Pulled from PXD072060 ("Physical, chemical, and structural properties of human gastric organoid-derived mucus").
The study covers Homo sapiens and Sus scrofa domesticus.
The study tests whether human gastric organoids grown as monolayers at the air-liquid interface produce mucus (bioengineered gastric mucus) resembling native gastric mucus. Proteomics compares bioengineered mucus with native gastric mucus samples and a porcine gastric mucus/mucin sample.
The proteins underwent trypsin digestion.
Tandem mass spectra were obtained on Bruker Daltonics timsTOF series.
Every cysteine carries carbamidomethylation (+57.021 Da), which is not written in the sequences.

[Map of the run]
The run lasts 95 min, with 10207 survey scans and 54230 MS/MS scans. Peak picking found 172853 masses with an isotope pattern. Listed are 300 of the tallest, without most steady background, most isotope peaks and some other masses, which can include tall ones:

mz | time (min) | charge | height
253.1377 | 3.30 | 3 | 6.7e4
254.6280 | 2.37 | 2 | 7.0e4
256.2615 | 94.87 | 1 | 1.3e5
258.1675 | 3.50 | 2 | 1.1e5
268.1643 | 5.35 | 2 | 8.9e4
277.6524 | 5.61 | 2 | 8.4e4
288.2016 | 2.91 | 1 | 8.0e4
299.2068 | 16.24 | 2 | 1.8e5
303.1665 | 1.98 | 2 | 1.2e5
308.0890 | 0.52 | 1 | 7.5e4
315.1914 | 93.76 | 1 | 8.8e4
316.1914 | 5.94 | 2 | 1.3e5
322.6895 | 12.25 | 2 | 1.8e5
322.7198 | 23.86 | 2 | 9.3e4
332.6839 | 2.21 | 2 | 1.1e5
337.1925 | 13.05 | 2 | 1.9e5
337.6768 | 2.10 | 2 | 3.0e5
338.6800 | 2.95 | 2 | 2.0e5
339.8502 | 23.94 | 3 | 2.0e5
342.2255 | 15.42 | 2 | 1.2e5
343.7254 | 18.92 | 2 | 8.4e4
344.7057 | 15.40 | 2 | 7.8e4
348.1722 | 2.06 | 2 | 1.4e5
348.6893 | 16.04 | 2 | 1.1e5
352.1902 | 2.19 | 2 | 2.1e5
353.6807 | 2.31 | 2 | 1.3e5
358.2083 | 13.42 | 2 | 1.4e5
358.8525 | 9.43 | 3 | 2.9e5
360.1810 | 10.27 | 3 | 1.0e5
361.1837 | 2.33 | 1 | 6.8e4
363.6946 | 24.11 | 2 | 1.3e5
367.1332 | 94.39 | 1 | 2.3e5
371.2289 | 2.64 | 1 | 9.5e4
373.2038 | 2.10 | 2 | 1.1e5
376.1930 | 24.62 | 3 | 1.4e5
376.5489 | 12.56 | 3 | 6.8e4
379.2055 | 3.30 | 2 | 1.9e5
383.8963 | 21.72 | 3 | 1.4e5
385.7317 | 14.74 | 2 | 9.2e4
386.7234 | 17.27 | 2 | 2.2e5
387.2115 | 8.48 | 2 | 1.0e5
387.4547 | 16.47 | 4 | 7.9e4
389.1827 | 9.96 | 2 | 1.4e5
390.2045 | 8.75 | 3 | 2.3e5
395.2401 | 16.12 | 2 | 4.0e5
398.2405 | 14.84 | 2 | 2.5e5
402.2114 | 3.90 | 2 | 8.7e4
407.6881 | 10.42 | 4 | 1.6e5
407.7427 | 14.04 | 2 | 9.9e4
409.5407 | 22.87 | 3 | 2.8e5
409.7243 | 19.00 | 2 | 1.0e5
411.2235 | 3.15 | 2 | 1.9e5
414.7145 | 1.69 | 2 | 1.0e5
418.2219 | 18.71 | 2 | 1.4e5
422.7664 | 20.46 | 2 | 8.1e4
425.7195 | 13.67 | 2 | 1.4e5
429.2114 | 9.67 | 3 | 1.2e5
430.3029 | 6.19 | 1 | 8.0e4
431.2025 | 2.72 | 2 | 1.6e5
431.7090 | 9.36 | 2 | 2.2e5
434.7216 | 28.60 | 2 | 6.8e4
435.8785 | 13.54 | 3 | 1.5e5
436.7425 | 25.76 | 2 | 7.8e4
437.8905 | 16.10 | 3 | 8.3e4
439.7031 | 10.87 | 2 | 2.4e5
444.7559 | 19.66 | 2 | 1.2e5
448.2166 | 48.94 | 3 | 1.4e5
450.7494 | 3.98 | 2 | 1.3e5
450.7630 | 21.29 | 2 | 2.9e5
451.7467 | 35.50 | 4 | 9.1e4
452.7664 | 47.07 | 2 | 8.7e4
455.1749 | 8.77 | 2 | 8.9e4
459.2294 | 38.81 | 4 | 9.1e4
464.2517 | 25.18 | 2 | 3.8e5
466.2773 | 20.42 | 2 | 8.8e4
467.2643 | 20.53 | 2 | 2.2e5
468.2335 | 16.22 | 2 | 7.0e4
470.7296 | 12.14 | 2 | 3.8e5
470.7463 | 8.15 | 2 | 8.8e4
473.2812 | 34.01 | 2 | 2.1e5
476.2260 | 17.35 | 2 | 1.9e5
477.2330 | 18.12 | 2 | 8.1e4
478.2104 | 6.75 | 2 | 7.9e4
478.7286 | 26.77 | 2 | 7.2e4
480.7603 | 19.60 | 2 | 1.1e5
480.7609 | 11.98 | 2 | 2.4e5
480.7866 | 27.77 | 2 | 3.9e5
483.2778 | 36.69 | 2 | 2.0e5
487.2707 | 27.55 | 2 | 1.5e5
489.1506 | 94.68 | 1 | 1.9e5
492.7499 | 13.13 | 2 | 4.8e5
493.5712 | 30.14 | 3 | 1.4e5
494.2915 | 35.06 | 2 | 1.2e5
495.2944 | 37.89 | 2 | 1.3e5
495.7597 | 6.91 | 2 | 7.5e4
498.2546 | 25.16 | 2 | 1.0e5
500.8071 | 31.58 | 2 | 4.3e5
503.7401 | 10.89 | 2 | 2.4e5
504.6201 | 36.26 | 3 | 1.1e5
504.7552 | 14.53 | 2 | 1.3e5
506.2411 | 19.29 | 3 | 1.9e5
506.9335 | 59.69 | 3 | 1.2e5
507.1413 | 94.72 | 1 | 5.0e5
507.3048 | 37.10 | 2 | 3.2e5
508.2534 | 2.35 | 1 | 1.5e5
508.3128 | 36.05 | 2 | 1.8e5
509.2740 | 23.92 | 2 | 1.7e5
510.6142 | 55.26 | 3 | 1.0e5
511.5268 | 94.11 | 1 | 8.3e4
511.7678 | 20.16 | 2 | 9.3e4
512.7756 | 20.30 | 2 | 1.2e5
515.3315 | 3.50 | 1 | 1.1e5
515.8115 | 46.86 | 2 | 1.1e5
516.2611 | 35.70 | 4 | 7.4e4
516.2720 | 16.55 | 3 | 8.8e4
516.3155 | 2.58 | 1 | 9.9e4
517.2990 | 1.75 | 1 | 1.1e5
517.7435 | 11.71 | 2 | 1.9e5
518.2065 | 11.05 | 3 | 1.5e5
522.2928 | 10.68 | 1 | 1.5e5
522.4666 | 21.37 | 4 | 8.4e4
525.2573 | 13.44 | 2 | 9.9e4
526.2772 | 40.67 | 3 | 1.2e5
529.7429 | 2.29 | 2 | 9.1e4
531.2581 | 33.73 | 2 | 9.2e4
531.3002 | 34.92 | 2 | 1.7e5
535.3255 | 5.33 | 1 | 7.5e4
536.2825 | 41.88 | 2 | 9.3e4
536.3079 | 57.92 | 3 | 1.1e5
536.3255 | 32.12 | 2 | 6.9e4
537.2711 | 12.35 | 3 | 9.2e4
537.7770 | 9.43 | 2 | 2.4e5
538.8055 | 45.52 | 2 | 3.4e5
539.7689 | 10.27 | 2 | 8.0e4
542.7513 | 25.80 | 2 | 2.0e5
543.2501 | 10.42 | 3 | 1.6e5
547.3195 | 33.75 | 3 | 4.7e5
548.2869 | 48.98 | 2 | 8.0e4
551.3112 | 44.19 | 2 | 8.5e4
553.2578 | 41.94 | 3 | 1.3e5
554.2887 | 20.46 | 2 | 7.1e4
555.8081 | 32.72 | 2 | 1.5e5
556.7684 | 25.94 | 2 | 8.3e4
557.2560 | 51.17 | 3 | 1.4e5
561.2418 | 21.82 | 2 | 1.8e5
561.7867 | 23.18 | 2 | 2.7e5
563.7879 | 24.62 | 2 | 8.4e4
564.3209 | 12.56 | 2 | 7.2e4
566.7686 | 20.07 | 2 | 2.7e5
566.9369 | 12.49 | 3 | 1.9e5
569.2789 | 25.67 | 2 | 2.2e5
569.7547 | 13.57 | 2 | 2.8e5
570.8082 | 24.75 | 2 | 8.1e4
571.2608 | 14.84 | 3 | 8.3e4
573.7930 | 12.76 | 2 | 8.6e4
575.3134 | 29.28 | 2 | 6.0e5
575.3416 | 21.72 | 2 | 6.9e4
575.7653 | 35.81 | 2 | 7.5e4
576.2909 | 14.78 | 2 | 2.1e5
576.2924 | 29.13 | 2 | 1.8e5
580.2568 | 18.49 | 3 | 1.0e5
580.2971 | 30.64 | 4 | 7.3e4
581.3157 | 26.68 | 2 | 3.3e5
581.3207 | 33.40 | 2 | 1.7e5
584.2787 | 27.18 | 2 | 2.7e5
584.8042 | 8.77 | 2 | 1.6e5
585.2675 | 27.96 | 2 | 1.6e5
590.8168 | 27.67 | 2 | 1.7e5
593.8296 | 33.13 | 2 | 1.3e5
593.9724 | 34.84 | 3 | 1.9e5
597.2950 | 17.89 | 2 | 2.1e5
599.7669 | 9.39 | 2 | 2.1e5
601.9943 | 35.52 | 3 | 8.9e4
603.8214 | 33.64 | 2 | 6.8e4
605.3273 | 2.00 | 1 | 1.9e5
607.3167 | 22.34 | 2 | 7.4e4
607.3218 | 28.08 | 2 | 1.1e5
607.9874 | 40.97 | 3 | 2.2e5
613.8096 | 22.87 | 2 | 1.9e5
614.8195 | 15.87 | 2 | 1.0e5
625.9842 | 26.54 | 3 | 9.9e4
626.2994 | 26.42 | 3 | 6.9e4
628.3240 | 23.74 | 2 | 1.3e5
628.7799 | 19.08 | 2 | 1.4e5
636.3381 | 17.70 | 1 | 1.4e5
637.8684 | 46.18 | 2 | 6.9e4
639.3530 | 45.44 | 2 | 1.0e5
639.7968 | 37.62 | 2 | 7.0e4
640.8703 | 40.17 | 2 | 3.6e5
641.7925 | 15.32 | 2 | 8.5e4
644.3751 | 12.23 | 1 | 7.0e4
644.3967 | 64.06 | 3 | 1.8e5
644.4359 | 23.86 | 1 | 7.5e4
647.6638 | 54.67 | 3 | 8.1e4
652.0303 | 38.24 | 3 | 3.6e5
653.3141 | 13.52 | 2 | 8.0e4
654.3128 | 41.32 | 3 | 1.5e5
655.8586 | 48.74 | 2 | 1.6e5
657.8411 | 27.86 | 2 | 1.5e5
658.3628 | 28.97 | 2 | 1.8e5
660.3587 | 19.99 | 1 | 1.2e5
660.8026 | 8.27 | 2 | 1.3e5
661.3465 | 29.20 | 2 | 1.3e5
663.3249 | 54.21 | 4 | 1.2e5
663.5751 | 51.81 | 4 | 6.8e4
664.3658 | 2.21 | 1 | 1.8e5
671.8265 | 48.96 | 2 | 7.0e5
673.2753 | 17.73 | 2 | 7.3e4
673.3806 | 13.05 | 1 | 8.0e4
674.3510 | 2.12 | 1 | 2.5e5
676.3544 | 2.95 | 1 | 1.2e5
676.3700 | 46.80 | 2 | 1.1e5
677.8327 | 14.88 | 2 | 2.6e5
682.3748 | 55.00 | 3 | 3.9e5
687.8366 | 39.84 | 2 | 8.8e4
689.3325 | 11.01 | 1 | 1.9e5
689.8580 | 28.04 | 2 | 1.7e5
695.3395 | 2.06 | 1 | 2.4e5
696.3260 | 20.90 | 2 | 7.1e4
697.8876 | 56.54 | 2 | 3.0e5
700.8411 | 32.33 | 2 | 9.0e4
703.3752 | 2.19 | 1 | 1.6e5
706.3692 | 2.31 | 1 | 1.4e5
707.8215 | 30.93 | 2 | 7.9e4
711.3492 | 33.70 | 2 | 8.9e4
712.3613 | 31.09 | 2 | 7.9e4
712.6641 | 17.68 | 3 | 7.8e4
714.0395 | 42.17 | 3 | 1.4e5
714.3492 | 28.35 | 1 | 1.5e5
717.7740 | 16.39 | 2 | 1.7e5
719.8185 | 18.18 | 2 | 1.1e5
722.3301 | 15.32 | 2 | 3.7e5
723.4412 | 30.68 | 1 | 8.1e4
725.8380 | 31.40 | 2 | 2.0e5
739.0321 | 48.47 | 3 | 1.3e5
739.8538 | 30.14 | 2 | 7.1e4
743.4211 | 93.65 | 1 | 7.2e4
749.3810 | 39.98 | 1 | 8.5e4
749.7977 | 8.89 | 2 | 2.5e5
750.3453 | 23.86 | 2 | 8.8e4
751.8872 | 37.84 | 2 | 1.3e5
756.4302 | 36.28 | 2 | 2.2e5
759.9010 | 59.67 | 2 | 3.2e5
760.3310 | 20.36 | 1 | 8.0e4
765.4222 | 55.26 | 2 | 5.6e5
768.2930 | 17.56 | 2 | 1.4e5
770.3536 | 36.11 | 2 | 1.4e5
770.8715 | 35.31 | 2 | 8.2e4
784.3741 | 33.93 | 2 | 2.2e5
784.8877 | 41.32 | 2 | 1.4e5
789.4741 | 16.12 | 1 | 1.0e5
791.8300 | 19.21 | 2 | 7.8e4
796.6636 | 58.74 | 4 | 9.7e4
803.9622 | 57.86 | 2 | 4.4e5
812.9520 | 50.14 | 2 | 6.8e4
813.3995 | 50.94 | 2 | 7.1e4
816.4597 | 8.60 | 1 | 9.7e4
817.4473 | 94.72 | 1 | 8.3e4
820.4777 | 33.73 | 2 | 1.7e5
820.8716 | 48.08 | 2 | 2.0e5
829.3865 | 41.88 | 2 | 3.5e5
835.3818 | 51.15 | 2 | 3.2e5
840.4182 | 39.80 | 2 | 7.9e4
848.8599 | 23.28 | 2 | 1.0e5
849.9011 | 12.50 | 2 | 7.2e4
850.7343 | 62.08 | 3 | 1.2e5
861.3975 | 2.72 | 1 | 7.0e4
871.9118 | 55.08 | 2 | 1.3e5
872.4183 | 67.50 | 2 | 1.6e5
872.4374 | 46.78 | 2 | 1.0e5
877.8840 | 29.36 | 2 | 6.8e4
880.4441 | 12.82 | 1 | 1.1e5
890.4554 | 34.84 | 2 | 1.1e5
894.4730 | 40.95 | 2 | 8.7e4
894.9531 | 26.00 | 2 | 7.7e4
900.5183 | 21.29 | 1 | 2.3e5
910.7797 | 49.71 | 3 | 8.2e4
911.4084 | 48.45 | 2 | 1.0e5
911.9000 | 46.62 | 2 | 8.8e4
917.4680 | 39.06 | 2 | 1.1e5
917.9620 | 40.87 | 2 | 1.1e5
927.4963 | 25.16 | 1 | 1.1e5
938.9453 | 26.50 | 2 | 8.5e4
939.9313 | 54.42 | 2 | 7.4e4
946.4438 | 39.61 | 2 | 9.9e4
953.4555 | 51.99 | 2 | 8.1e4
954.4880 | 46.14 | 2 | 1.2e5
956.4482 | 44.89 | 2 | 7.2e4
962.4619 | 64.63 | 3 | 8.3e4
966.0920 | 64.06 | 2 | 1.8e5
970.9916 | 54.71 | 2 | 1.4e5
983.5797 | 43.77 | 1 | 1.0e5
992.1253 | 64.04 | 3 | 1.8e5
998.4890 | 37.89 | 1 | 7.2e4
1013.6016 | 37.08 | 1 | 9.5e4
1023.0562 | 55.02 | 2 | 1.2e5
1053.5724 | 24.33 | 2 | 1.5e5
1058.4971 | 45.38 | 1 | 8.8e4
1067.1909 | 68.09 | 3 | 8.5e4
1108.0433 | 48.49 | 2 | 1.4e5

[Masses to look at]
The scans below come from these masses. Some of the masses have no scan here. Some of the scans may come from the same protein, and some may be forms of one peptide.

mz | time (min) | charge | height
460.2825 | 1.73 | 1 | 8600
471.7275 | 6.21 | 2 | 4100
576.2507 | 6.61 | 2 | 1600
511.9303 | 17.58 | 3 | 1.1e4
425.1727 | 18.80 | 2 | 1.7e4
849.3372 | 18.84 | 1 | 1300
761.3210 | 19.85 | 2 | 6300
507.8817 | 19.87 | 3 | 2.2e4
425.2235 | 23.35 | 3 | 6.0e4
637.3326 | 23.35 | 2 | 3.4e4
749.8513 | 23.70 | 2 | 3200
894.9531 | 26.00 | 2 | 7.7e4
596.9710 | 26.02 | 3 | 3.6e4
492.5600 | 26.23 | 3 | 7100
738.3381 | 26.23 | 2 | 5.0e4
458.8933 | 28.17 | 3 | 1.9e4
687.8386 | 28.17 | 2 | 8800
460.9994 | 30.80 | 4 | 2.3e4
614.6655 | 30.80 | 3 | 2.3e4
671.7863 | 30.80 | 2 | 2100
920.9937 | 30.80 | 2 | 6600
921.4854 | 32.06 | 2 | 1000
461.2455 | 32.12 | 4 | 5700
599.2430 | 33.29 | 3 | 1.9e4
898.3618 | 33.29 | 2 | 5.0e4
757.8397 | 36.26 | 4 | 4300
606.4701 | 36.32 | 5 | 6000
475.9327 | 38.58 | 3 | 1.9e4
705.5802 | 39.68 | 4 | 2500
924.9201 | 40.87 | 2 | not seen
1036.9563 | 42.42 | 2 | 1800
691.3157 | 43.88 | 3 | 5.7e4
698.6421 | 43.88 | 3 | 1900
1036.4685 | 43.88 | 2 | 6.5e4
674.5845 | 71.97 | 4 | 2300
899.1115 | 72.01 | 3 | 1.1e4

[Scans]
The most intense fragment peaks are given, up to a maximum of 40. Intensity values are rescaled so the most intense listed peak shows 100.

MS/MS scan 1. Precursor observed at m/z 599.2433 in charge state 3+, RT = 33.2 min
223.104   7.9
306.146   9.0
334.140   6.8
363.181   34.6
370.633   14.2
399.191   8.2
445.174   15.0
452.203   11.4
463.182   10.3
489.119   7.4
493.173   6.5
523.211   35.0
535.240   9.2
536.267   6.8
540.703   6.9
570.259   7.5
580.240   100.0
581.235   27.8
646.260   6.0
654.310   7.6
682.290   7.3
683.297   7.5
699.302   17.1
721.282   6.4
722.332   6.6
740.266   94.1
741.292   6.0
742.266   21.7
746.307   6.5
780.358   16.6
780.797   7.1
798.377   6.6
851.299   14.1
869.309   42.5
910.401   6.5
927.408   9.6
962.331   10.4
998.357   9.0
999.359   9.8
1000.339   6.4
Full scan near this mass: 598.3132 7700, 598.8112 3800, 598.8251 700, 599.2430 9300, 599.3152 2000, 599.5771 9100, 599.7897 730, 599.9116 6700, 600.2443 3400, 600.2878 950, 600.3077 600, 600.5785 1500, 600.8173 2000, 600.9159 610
Peak labels:
363.181	y3 +MGR
523.211	y4 +C
580.240	y5 +G
740.266	y6 +C
370.633	y6++
869.309	y7 +E
998.357	y8 +E
306.146	b3 +AFS
570.259	b5 +YT
699.302	b6 +E
798.377	b7 +V
927.408	b8 +E
851.299	y7-H2O
540.703	y9-NH3++
780.797	y13-NH3++
780.358	b7-H2O
999.359	y8 isotope
Sequences that fit:
1) AFSYTEVEECGCMGR (99%)

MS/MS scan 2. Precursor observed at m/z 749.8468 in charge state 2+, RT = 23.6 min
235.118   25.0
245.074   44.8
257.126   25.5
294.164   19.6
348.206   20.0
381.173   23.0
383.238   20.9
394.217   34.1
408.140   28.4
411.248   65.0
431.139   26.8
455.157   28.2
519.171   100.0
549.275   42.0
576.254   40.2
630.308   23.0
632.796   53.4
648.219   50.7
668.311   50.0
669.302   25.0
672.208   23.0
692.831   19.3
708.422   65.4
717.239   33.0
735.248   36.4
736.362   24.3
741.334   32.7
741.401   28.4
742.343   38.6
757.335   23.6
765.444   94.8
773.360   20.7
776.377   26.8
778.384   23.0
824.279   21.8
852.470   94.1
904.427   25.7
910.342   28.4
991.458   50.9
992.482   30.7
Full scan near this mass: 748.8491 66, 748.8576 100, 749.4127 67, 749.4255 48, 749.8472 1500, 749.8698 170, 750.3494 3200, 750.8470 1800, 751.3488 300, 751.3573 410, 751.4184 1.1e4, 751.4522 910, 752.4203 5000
Peak labels:
776.377	y6
904.427	y7 +Q
991.458	y8 +S
576.254	y9++ +C
632.796	y10++ +L
668.311	y11++ +A
741.334	p-NH3++
Sequences that fit:
1) YALCSQDCQVVR (99%)

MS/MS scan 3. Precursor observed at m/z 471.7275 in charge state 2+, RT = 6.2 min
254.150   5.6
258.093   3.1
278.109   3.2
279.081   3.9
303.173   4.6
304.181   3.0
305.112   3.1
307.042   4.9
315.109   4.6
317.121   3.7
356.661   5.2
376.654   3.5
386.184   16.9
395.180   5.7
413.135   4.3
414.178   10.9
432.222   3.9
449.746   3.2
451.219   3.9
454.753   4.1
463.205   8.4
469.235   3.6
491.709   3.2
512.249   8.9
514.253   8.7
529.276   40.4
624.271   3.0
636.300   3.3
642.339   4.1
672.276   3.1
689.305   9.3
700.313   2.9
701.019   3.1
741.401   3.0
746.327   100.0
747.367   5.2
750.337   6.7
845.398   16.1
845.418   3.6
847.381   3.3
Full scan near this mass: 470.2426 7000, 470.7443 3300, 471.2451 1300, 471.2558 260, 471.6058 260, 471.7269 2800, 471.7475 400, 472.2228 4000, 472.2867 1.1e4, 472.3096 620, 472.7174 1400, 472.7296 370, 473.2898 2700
Peak labels:
303.173	y3 +GAR
432.222	y4 +E
529.276	y5 +P
689.305	y6 +C
746.327	y7 +G
845.398	y8 +V
254.150	b3 +PVG
414.178	b4 +C
512.249	y5-NH3
672.276	y6-NH3
386.184	a4
258.093	int. CP
Sequences that fit:
1) PVGCPEGAR (99%)

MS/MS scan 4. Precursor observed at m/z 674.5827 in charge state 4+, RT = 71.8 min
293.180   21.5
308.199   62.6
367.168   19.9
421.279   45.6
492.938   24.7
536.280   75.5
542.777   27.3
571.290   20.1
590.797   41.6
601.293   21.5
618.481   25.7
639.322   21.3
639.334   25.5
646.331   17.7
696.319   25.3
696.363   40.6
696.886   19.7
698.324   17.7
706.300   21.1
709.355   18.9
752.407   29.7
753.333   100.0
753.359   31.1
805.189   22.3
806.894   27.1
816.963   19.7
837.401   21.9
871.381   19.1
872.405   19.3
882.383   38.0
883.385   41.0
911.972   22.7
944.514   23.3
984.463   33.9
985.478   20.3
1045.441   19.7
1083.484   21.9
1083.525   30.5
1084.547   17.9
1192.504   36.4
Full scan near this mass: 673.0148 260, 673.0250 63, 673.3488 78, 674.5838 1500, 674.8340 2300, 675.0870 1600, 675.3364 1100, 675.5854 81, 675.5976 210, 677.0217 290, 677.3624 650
Peak labels:
536.280	y4
696.319	y5 +C
753.333	y6 +G
882.383	y7 +E
1045.441	y8 +Y
1192.504	y9 +F
806.894	y13++
871.381	b7
1083.525	b9 +VI
590.797	b10++ +P
639.322	b11++ +P
752.407	b13++ +LL
308.199	int. IPP
421.279	int. IPPL
883.385	y7 isotope
Sequences that fit:
1) VFEPCHTVIPPLLFYEGCVFDR (90%)

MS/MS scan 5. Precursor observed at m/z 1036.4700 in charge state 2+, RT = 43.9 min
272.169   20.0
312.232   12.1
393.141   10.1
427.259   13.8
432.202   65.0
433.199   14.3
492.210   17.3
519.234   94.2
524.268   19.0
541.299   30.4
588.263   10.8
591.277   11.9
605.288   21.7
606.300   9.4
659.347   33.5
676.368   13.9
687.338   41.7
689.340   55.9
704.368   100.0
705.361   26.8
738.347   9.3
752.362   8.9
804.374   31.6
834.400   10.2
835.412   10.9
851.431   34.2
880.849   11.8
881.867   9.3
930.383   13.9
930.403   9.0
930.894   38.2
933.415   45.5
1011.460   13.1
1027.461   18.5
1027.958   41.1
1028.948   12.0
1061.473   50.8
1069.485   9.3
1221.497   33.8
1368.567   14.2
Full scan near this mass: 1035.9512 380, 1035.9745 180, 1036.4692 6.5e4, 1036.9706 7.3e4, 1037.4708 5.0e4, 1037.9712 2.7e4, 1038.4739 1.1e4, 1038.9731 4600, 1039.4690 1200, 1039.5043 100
Peak labels:
272.169	y2 +PR
432.202	y3 +C
519.234	y4 +S
689.340	y6 +GL
804.374	y7 +D
933.415	y8 +E
1061.473	y10 +GA
1221.497	y11 +C
1368.567	y12 +F
880.849	y15++ +DNY
930.383	y16++ +V
312.232	b3 +VLV
427.259	b4 +D
541.299	b5 +N
704.368	b6 +Y
851.431	b7 +F
1011.460	b8 +C
524.268	b5-NH3
687.338	b6-NH3
834.400	b7-NH3
676.368	a6
1027.461	p-H2O++
1027.958	p-NH3++
393.141	int. DNY
492.210	int. VDNY
Sequences that fit:
1) VLVDNYFCGAEDGLSCPR (99%)

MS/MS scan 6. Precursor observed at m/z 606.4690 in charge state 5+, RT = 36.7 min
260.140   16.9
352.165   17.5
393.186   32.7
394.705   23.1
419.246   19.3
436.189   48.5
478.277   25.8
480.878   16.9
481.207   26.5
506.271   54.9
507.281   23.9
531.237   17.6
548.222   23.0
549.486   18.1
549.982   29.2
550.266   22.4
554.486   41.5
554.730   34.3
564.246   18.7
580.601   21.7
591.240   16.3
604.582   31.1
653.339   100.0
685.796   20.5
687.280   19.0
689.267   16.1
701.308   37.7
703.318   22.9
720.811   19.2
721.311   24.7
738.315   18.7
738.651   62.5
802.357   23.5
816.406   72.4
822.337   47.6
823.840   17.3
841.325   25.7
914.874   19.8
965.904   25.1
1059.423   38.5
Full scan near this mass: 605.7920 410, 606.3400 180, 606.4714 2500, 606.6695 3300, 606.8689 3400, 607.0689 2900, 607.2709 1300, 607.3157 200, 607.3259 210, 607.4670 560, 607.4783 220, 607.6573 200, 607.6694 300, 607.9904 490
Peak labels:
436.189	y3 +CEK
564.246	y4 +Q
701.308	y5 +H
802.357	y6 +T
531.237	y8++ +CV
720.811	y12++
480.878	y12+++
548.222	y14+++ +SD
914.874	y15++ +W
738.315	y19+++
393.186	b4
506.271	b5 +L
653.339	b6 +F
816.406	b7 +Y
550.266	b10++ +PGE
591.240	y9-NH3++
478.277	a5
721.311	y12++ isotope
Sequences that fit:
1) SPAHLFYPGETWSDAGNHCVTHQCEK (99%)

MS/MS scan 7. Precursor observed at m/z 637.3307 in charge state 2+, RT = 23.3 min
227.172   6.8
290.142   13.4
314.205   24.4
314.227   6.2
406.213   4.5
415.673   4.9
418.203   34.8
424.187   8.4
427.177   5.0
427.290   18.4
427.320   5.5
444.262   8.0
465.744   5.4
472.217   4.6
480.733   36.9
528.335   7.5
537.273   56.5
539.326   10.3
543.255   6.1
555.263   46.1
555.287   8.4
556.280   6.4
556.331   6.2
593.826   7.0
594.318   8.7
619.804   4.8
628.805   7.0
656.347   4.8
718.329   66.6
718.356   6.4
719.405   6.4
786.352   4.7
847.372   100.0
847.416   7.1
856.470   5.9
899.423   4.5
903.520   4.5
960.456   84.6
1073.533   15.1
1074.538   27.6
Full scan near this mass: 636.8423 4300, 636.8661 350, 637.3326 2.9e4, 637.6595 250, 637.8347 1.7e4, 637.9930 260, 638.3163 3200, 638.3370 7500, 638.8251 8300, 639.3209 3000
Peak labels:
290.142	y2 +DR
418.203	y3 +Q
555.263	y4 +H
718.329	y5 +Y
847.372	y6 +E
424.187	y6++
960.456	y7 +L
480.733	y7++
1073.533	y8 +I
537.273	y8++
593.826	y9++ +I
314.205	b3 +SII
427.290	b4 +L
556.331	b5 +E
719.405	b6 +Y
856.470	b7 +H
415.673	y6-NH3++
472.217	y7-NH3++
528.335	a5
628.805	p-NH3++
543.255	int. LEYH
Sequences that fit:
1) SIILEYHQDR (99%)

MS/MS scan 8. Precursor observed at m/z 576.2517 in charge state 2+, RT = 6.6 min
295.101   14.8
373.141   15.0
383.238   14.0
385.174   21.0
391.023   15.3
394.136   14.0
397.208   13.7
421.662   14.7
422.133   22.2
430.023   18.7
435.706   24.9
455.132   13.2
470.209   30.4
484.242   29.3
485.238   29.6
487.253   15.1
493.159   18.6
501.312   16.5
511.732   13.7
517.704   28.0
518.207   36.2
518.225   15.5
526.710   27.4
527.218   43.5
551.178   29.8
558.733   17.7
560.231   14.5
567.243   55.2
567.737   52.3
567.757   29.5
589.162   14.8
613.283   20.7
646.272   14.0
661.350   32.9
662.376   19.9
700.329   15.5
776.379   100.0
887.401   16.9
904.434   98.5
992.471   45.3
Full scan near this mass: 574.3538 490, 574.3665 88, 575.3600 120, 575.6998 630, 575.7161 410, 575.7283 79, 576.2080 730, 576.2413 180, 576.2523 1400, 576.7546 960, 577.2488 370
Peak labels:
501.312	y4
661.350	y5 +C
776.379	y6 +D
904.434	y7 +Q
887.401	y7-NH3
567.243	p-H2O++
567.737	p-NH3++
Sequences that fit:
1) CSQDCQVVR (99%)

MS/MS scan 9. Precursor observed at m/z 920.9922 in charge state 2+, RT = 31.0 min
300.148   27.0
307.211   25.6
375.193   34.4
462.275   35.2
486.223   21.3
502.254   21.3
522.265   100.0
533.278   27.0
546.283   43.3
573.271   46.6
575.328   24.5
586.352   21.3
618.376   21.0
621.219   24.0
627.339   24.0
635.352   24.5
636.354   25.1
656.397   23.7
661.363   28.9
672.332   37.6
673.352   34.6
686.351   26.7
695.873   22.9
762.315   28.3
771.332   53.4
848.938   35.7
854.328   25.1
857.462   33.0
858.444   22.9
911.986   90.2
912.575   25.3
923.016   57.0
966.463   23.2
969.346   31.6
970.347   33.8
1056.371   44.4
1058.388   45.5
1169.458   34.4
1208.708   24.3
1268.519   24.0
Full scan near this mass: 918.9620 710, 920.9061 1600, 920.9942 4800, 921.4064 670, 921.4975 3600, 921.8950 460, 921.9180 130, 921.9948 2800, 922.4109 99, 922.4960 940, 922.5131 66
Peak labels:
375.193	y3 +NNK
522.265	y4 +F
635.352	y5 +I
462.275	b4
618.376	b6 +GV
307.211	b3-H2O
911.986	p-H2O++
Sequences that fit:
1) KPVHGVMTNEIIFNNK (90%)
Probable second peptide in the scan: EAVCIVLSDDTCSDEK (2+, m/z 920.91): b5 573.271, b6 672.332, y8 969.346, y9 1056.371, y10 1169.458, y11 1268.519

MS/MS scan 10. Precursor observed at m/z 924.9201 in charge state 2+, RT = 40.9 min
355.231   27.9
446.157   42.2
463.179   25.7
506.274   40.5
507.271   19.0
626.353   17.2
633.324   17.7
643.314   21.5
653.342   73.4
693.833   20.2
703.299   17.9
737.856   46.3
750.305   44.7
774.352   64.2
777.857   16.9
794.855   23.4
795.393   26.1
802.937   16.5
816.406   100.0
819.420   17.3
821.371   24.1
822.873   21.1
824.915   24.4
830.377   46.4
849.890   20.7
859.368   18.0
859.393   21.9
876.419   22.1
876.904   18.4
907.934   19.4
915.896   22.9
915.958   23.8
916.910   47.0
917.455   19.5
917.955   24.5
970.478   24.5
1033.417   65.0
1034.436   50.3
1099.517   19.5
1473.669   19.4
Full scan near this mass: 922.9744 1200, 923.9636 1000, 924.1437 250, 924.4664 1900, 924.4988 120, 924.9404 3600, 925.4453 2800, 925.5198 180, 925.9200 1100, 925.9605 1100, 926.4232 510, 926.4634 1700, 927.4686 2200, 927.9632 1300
Against scan 6, the neutral mass is about 1179.48 Da lighter. Recurring here: scan 6's b5, b6 and b7.
Peak labels:
463.179	y5
750.305	y7 +TW
1033.417	y10 +PGE
506.274	b5
653.342	b6 +F
816.406	b7 +Y
970.478	b9 +PG
1099.517	b10 +E
693.833	b12++ +TW
1473.669	b13 +S
794.855	b14++ +D
830.377	b15++ +A
446.157	y5-NH3
821.371	b15-H2O++
849.890	b16-H2O++
915.896	p-H2O++
Sequences that fit:
1) SPAHLFYPGETWSDAGN (99%)

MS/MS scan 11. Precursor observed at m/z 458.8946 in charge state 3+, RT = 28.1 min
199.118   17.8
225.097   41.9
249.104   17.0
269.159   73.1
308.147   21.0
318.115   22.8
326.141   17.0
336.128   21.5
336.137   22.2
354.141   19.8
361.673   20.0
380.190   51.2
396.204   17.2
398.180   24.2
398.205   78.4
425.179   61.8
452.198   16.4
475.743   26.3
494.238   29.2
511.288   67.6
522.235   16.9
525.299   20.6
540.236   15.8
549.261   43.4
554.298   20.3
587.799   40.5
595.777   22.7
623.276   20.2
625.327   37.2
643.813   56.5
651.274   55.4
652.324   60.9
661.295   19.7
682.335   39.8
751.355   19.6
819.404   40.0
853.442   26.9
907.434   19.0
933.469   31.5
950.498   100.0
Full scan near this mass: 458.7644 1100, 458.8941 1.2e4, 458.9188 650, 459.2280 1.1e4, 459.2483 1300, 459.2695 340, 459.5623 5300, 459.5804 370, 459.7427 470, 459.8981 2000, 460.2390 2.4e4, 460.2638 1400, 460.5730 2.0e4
Peak labels:
269.159	y2 +HL
398.205	y3 +E
511.288	y4 +I
625.327	y5 +N
853.442	y7 +EV
950.498	y8 +P
475.743	y8++
587.799	y10++ +SH
652.324	y11++ +E
425.179	b4
522.235	b5 +P
651.274	b6 +E
326.141	b6++
380.190	y3-H2O
933.469	y8-NH3
643.813	y11-NH3++
494.238	a5
623.276	a6
225.097	int. SH
336.128	int. ESH-H2O
354.141	int. ESH
Sequences that fit:
1) AESHPEVNIEHL (99%)

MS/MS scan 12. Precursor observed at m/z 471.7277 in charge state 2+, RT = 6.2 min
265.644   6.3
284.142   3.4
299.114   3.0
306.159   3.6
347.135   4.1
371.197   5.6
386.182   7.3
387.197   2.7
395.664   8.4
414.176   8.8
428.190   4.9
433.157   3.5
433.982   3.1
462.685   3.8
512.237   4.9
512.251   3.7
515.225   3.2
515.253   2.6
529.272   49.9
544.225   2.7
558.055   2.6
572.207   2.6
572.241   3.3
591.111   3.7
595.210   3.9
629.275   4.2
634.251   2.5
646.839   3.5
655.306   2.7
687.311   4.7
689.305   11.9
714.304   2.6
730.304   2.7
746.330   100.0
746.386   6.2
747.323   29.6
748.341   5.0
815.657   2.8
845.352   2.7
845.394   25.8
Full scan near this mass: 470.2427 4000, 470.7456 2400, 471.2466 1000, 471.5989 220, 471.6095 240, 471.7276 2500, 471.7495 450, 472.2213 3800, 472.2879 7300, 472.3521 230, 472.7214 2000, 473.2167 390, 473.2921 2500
Same precursor as scan 3 and at about the same time. Shared peaks include that scan's b4, y5, y6, y7 and y8.
Peak labels:
529.272	y5
689.305	y6 +C
746.330	y7 +G
845.394	y8 +V
414.176	b4
512.251	y5-NH3
Sequences that fit:
1) PVGCPEGAR (99%)

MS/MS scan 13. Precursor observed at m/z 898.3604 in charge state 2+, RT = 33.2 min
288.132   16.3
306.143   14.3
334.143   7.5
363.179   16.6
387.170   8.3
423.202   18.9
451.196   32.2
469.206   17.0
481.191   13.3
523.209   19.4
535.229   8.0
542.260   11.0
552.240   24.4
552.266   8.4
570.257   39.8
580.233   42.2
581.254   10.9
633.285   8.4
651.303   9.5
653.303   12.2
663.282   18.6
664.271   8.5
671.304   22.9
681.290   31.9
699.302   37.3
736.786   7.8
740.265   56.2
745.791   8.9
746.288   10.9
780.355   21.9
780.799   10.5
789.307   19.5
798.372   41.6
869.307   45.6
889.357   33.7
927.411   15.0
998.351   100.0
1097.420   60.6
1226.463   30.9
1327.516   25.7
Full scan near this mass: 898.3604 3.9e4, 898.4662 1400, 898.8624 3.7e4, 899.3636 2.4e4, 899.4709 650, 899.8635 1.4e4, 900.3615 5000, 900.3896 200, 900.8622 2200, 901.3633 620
The same neutral mass as scan 1, at another charge and at about the same time. Shared peaks include scan 1's b7, b8, y3, y4, y5, y6, y7 and y8.
Peak labels:
363.179	y3 +MGR
523.209	y4 +C
580.233	y5 +G
740.265	y6 +C
869.307	y7 +E
998.351	y8 +E
1097.420	y9 +V
1226.463	y10 +E
1327.516	y11 +T
745.791	y12++ +Y
789.307	y13++ +S
306.143	b3 +AFS
469.206	b4 +Y
570.257	b5 +T
699.302	b6 +E
798.372	b7 +V
927.411	b8 +E
736.786	y12-H2O++
780.799	y13-NH3++
288.132	b3-H2O
451.196	b4-H2O
552.240	b5-H2O
681.290	b6-H2O
780.355	b7-H2O
542.260	a5
671.304	a6
889.357	p-H2O++
481.191	int. SYTE
746.288	y12++ isotope
Sequences that fit:
1) AFSYTEVEECGCMGR (99%)

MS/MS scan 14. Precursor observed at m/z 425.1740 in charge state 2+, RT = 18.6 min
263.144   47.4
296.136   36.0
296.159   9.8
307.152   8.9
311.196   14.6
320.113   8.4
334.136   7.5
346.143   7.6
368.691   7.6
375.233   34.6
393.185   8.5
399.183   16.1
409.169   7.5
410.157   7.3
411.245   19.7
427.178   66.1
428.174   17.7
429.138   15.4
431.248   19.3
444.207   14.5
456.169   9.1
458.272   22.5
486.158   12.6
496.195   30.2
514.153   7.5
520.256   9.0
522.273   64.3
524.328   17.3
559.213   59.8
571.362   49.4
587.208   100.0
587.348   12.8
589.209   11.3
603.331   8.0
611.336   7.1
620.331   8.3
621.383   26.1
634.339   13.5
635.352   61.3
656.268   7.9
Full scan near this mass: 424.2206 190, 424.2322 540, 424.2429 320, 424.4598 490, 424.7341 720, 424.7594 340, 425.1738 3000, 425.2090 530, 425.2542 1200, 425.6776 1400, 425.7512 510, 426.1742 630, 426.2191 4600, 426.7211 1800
Peak labels:
263.144	y2 +PF
346.143	y5++ +HMC
296.136	b3 +TGH
427.178	b4 +M
587.208	b5 +C
409.169	b4-H2O
399.183	a4
559.213	a5
429.138	int. HMC
486.158	int. GHMC
Sequences that fit:
1) TGHMCPF (85%)

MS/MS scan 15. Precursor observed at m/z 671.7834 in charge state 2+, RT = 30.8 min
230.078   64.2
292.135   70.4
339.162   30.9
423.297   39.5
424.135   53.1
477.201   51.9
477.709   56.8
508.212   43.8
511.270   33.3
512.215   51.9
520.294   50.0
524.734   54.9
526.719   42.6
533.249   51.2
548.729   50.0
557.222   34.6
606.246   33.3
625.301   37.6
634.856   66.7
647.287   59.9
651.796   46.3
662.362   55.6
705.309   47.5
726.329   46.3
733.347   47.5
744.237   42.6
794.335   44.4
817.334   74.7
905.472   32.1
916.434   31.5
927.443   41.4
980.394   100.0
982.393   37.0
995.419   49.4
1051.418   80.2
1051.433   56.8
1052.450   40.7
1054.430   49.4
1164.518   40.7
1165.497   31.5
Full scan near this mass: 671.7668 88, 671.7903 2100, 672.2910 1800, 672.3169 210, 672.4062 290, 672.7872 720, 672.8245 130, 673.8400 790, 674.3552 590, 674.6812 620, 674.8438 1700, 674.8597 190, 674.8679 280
Peak labels:
292.135	y2 +LC
817.334	b7
980.394	b8 +Y
1051.433	b9 +A
1164.518	b10 +L
339.162	b4-H2O
Sequences that fit:
1) DLAGHCYYALC (75%)

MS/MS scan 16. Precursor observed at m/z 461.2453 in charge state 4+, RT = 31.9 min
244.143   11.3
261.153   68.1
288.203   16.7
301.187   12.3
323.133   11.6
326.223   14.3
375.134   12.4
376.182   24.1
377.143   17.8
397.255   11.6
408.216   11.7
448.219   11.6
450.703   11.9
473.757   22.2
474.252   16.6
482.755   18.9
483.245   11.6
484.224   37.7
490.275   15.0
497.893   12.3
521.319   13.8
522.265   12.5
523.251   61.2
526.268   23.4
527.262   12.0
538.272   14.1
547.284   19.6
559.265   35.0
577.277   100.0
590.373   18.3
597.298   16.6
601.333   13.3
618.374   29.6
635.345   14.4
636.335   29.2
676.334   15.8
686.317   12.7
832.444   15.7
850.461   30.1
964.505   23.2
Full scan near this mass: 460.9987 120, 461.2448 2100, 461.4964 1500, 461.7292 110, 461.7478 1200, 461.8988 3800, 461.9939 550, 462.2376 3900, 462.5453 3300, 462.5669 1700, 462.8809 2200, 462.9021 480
Compared with scan 9, this peptide measures about 0.98 Da heavier. The peaks in common include that scan's b6. Moved by the same mass: scan 9's y3 to 376.182, y4 to 523.251, y5 to 636.335.
Peak labels:
261.153	y2 +NK
376.182	y3 +N[+0.9840]
523.251	y4 +F
636.335	y5 +I
618.374	b6
850.461	b8 +MT
964.505	b9 +N
482.755	b9++
547.284	b10++ +E
832.444	b8-H2O
473.757	b9-H2O++
538.272	b10-H2O++
377.143	int. FN[+0.9840]N
490.275	int. PVHGV
Sequences that fit:
1) KPVHGVMTNEIIFN[+0.9840]NK (90%)
2) KPVHGVMTNEIIFNN[+0.9840]K (5%)
The site of the modification is ambiguous.

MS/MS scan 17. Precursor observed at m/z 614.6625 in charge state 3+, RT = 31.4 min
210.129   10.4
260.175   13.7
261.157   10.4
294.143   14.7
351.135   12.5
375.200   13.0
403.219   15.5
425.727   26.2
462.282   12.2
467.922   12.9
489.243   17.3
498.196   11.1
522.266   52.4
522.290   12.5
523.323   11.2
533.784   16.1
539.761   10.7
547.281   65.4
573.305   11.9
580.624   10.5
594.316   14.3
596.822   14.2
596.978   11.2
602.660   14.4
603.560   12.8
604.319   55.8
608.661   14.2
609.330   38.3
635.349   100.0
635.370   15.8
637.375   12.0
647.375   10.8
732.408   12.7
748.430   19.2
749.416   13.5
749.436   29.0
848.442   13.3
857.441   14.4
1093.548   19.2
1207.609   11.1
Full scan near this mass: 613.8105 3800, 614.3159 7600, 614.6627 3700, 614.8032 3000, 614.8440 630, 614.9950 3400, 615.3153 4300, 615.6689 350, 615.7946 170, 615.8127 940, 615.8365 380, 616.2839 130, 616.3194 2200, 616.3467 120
Relative to scan 9, the neutral mass is about 1.00 Da heavier. The peaks in common include that scan's b4, y3, y4 and y5.
Peak labels:
261.157	y2 +NK
375.200	y3 +N
522.266	y4 +F
635.349	y5 +I
748.430	y6 +I
1093.548	y9 +TN[+0.9840]E
547.281	y9++
857.441	y15++
462.282	b4
749.416	b7 +GVM
425.727	b8++ +T
1207.609	b11 +N[+0.9840]EI
604.319	b11++
848.442	b15++
608.661	p-H2O+++
489.243	int. IFNN
Sequences that fit:
1) KPVHGVMTN[+0.9840]EIIFNNK (90%)

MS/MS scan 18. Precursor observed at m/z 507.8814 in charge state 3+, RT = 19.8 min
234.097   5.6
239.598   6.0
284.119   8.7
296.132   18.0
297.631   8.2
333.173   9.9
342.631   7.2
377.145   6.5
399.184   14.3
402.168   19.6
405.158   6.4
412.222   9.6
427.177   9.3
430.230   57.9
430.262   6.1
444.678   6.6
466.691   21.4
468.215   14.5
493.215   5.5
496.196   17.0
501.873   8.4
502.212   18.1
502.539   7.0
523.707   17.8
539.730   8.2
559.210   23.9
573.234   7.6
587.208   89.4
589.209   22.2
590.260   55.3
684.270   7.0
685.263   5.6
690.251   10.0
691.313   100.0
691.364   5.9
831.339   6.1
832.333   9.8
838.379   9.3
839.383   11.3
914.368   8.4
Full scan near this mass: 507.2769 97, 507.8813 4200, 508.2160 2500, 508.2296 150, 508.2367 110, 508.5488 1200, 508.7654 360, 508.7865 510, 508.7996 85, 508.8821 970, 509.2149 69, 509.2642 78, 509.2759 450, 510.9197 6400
Relative to scan 14, this peptide measures about 672.29 Da heavier. The peaks in common include scan 14's b3, b4 and b5.
Peak labels:
333.173	y3 +ADK
430.230	y4 +P
590.260	y5 +C
691.313	y6 +T
838.379	y7 +F
468.215	y8++ +P
296.132	b3 +TGH
427.177	b4 +M
587.208	b5 +C
684.270	b6 +P
342.631	b6++
831.339	b7 +F
466.691	b8++ +T
412.222	y4-H2O
573.234	y5-NH3
539.730	y9-NH3++
914.368	b8-H2O
399.184	a4
559.210	a5
501.873	p-H2O+++
502.212	p-NH3+++
405.158	int. CPF
Sequences that fit:
1) TGHMCPFTCPADK (99%)

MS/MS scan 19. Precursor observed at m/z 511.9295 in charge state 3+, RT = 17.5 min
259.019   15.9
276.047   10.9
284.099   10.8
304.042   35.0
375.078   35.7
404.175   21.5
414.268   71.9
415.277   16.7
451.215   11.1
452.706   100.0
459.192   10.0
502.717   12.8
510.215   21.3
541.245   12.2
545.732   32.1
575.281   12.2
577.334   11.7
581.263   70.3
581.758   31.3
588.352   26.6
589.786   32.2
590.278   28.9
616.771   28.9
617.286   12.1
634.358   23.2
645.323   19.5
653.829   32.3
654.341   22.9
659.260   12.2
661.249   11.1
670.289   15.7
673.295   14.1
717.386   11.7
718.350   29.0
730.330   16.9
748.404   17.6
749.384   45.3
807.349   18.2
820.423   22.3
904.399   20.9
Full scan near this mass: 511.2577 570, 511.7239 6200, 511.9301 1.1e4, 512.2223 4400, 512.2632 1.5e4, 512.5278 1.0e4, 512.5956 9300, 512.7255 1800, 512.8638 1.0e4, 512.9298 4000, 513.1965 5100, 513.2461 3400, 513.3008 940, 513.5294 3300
Peak labels:
414.268	y4
577.334	y5 +Y
634.358	y6 +G
748.404	y7 +N
Sequences that fit:
1) VEKPTCANGYPAVK (90%)

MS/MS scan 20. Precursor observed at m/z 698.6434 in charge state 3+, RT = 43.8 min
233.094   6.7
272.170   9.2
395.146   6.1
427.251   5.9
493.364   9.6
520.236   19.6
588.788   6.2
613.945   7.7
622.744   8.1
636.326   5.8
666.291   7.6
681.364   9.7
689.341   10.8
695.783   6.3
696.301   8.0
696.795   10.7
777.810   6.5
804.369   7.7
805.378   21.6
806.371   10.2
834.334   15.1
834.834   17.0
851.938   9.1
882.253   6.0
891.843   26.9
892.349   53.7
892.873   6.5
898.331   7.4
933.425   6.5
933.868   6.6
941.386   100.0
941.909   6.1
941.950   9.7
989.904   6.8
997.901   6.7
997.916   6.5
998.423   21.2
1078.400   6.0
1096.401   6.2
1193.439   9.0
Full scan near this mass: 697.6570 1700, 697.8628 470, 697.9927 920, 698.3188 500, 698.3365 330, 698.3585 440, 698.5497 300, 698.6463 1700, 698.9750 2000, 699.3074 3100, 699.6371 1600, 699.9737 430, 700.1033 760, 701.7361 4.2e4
Peak labels: nothing assigned
Sequences that fit: no peptide assigned

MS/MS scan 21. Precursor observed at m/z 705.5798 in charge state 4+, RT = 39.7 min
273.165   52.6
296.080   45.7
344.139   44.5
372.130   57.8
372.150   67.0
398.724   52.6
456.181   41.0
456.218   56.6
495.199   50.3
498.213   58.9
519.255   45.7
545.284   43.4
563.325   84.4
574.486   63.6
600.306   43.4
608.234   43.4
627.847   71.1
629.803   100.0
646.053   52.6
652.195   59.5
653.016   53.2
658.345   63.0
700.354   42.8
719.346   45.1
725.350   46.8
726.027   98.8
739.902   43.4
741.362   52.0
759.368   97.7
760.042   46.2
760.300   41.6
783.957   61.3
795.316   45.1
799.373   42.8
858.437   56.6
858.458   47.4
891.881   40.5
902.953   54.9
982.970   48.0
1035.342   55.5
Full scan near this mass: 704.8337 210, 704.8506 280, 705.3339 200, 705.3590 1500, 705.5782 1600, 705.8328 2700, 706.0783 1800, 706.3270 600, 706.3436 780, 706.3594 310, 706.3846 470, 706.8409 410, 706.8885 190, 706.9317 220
Peak labels:
563.325	y10++
627.847	y11++ +E
858.437	y15++
725.350	y19+++
456.181	b4-H2O
Sequences that fit:
1) GETWATPNCSEATCEGNNVISLRPR (60%)

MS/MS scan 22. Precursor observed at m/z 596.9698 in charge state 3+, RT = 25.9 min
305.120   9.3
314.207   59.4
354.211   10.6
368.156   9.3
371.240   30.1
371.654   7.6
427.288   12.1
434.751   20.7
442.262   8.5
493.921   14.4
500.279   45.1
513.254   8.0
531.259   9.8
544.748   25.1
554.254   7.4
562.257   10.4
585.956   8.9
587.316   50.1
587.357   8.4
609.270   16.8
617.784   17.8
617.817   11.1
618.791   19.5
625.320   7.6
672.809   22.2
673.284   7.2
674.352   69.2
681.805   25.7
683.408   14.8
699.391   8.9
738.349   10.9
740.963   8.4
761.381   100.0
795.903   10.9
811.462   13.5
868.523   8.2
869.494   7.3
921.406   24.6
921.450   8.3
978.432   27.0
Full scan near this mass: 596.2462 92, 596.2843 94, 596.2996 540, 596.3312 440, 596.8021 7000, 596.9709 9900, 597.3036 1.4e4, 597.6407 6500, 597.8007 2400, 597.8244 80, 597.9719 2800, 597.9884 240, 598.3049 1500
Peak labels:
371.240	y3 +PVR
500.279	y4 +E
587.316	y5 +S
674.352	y6 +S
761.381	y7 +S
921.406	y8 +C
978.432	y9 +G
617.784	y11++ +QQ
681.805	y12++ +Q
738.349	y13++ +I
314.207	b3 +SLI
427.288	b4 +I
683.408	b6 +QQ
811.462	b7 +Q
354.211	y3-NH3
544.748	y10-H2O++
609.270	y11-NH3++
672.809	y12-H2O++
673.284	y12-NH3++
Sequences that fit:
1) SLIIQQQGCSSSEPVR (99%)

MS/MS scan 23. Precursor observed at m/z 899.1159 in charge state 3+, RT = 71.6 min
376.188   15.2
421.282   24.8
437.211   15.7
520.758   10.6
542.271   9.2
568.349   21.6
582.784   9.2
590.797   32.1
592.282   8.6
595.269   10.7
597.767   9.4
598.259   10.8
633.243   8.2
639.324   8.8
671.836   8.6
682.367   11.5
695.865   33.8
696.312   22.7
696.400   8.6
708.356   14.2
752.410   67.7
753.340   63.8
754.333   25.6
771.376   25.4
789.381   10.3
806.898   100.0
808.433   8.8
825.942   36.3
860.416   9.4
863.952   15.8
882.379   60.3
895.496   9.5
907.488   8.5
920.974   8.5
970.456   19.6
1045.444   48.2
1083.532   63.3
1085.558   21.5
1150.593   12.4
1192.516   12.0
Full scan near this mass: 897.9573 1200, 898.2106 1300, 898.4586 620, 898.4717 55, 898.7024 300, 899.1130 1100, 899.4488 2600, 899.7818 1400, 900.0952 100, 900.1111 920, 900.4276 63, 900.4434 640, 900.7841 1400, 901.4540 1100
Same neutral mass as scan 4, in a different charge state and at about the same time. Shared peaks include scan 4's b11++, b13++, y5, y6, y7, y8, y9 and y13++.
Peak labels:
437.211	y3 +FDR
696.312	y5 +CV
753.340	y6 +G
882.379	y7 +E
1045.444	y8 +Y
1192.516	y9 +F
806.898	y13++
376.188	b3 +VFE
970.456	b8
1083.532	b9 +I
542.271	b9++
590.797	b10++ +P
639.324	b11++ +P
695.865	b12++ +L
752.410	b13++ +L
825.942	b14++ +F
421.282	int. IPPL
568.349	int. PPLLF
595.269	int. PCHTV
708.356	int. PCHTVI
Sequences that fit:
1) VFEPCHTVIPPLLFYEGCVFDR (99%)

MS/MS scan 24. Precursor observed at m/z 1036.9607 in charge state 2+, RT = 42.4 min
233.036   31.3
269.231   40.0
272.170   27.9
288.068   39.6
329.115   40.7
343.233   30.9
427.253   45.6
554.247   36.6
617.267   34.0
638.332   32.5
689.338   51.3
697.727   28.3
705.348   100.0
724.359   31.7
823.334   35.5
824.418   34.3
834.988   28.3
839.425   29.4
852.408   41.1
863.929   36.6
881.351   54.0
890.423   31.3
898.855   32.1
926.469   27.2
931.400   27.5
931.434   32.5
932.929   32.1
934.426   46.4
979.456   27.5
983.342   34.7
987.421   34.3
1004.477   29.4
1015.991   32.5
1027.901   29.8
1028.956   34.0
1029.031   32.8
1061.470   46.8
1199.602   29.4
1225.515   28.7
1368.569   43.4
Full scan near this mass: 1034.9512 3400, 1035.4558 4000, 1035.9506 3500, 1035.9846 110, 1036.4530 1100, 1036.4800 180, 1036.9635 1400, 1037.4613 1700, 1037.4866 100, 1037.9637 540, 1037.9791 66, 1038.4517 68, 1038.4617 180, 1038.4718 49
Against scan 5, this peptide measures about 0.98 Da heavier. The peaks in common include that scan's b4, y2, y6, y10 and y12. Shifted by that mass, divided by the ion's charge: that scan's b6 to 705.348, b7 to 852.408, y15++ to 881.351.
Peak labels:
272.170	y2 +PR
689.338	y6
1061.470	y10
1368.569	y12 +FC
881.351	y15++ +DN[+0.9840]Y
987.421	y17++ +LV
427.253	b4
705.348	b6 +N[+0.9840]Y
852.408	b7 +F
824.418	a7
Sequences that fit:
1) VLVDN[+0.9840]YFCGAEDGLSCPR (70%)

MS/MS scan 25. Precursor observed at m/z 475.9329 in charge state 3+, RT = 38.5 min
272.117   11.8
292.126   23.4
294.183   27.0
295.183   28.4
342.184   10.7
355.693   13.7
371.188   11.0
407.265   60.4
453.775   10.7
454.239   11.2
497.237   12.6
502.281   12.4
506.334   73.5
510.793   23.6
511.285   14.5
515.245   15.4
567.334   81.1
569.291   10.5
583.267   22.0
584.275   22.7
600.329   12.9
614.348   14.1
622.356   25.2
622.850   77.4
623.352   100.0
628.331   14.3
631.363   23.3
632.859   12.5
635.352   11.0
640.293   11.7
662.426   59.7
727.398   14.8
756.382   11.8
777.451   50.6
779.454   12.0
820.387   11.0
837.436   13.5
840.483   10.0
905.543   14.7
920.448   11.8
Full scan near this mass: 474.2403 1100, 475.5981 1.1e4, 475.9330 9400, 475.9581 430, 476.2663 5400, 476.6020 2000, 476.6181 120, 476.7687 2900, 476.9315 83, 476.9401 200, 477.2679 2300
Peak labels: nothing assigned
Sequences that fit: unidentified
Seems to contain ions of: YQLDKDGVVLFK (3+, m/z 475.60): y2 294.183, y3 407.265, y4 506.334, y6 662.426, y7 777.451, b7 820.387, y8 905.543

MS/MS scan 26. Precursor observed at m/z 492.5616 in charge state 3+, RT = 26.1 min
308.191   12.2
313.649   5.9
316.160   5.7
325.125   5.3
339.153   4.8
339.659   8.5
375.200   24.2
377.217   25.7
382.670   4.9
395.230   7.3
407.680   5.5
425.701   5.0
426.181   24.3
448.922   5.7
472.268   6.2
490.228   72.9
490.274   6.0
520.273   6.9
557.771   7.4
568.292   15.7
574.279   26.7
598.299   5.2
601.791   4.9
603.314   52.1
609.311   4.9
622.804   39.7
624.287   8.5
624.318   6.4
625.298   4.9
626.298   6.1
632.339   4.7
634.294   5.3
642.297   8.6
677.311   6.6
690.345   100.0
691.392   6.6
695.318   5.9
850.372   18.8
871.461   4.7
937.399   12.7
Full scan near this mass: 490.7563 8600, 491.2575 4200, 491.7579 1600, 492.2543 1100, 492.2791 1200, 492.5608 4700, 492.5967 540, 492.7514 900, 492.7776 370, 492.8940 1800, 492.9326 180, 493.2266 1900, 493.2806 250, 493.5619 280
Peak labels:
375.200	y3 +EAR
490.228	y4 +D
603.314	y5 +L
690.345	y6 +S
850.372	y7 +C
937.399	y8 +S
574.279	y10++ +PL
622.804	y11++ +P
426.181	b4
626.298	b6 +LS
395.230	int. PPLS
642.297	int. PPLSCS
Sequences that fit:
1) ACPPLSCSLDEAR (99%)

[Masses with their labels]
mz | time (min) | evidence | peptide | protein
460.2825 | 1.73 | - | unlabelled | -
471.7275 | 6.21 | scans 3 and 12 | PVGCPEGAR | MUC5AC
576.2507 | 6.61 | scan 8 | CSQDCQVVR | MUC5AC
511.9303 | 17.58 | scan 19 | VEKPTCANGYPAVK | MUC5AC
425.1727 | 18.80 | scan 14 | TGHMCPF | MUC5AC
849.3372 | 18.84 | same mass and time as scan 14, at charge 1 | TGHMCPF | MUC5AC
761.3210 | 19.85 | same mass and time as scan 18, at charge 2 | TGHMCPFTCPADK | MUC5AC
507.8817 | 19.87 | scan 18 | TGHMCPFTCPADK | MUC5AC
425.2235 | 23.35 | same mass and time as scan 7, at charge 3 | SIILEYHQDR | MUC5AC
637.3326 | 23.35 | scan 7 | SIILEYHQDR | MUC5AC
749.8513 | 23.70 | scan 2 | YALCSQDCQVVR | MUC5AC
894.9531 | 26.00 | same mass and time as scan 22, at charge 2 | SLIIQQQGCSSSEPVR | MUC5AC
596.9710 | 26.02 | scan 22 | SLIIQQQGCSSSEPVR | MUC5AC
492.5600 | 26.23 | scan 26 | ACPPLSCSLDEAR | MUC5AC
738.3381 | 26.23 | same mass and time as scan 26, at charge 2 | ACPPLSCSLDEAR | MUC5AC
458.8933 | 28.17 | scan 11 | AESHPEVNIEHL | MUC5AC
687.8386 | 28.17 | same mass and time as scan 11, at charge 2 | AESHPEVNIEHL | MUC5AC
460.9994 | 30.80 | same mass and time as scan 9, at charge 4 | KPVHGVMTNEIIFNNK | MUC5AC
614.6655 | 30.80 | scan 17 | KPVHGVMTN[+0.9840]EIIFNNK | MUC5AC
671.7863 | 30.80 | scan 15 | DLAGHCYYALC (uncertain) | MUC5AC, if the peptide is right
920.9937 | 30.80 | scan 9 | KPVHGVMTNEIIFNNK | MUC5AC
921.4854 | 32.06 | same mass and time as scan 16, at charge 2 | KPVHGVMTNEIIFN[+0.9840]NK (site uncertain) | MUC5AC
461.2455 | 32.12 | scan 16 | KPVHGVMTNEIIFN[+0.9840]NK (site uncertain) | MUC5AC
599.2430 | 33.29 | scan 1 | AFSYTEVEECGCMGR | MUC5AC
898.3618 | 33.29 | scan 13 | AFSYTEVEECGCMGR | MUC5AC
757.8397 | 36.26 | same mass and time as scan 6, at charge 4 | SPAHLFYPGETWSDAGNHCVTHQCEK | MUC5AC
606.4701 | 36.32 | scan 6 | SPAHLFYPGETWSDAGNHCVTHQCEK | MUC5AC
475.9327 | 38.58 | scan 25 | unlabelled | -
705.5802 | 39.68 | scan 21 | GETWATPNCSEATCEGNNVISLRPR (uncertain) | MUC5AC, if the peptide is right
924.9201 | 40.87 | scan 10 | SPAHLFYPGETWSDAGN | MUC5AC
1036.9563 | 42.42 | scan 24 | VLVDN[+0.9840]YFCGAEDGLSCPR (uncertain) | MUC5AC, if the peptide is right
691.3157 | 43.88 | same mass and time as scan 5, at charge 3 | VLVDNYFCGAEDGLSCPR | MUC5AC
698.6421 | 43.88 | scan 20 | unlabelled | -
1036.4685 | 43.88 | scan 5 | VLVDNYFCGAEDGLSCPR | MUC5AC
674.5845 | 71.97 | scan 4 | VFEPCHTVIPPLLFYEGCVFDR | MUC5AC
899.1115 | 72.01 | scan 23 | VFEPCHTVIPPLLFYEGCVFDR | MUC5AC

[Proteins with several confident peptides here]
- Scans 1, 2, 3, 4, 5, 6, 7, 8, 9, 10, 11, 12, 13, 14, 16, 17, 18, 19, 22, 23 and 26: 16 peptides of Mucin-5AC (MUC5AC, P98088). These scans cover residues 4678-4689, 4809-4820, 4891-4904, 4960-4987, 4993-5008, 5154-5175, 5208-5220, 5354-5362, 5459-5484, 5497-5509, 5538-5553 and 5603-5617 of its 5654 residues. Scans 15, 21 and 24 may belong here too.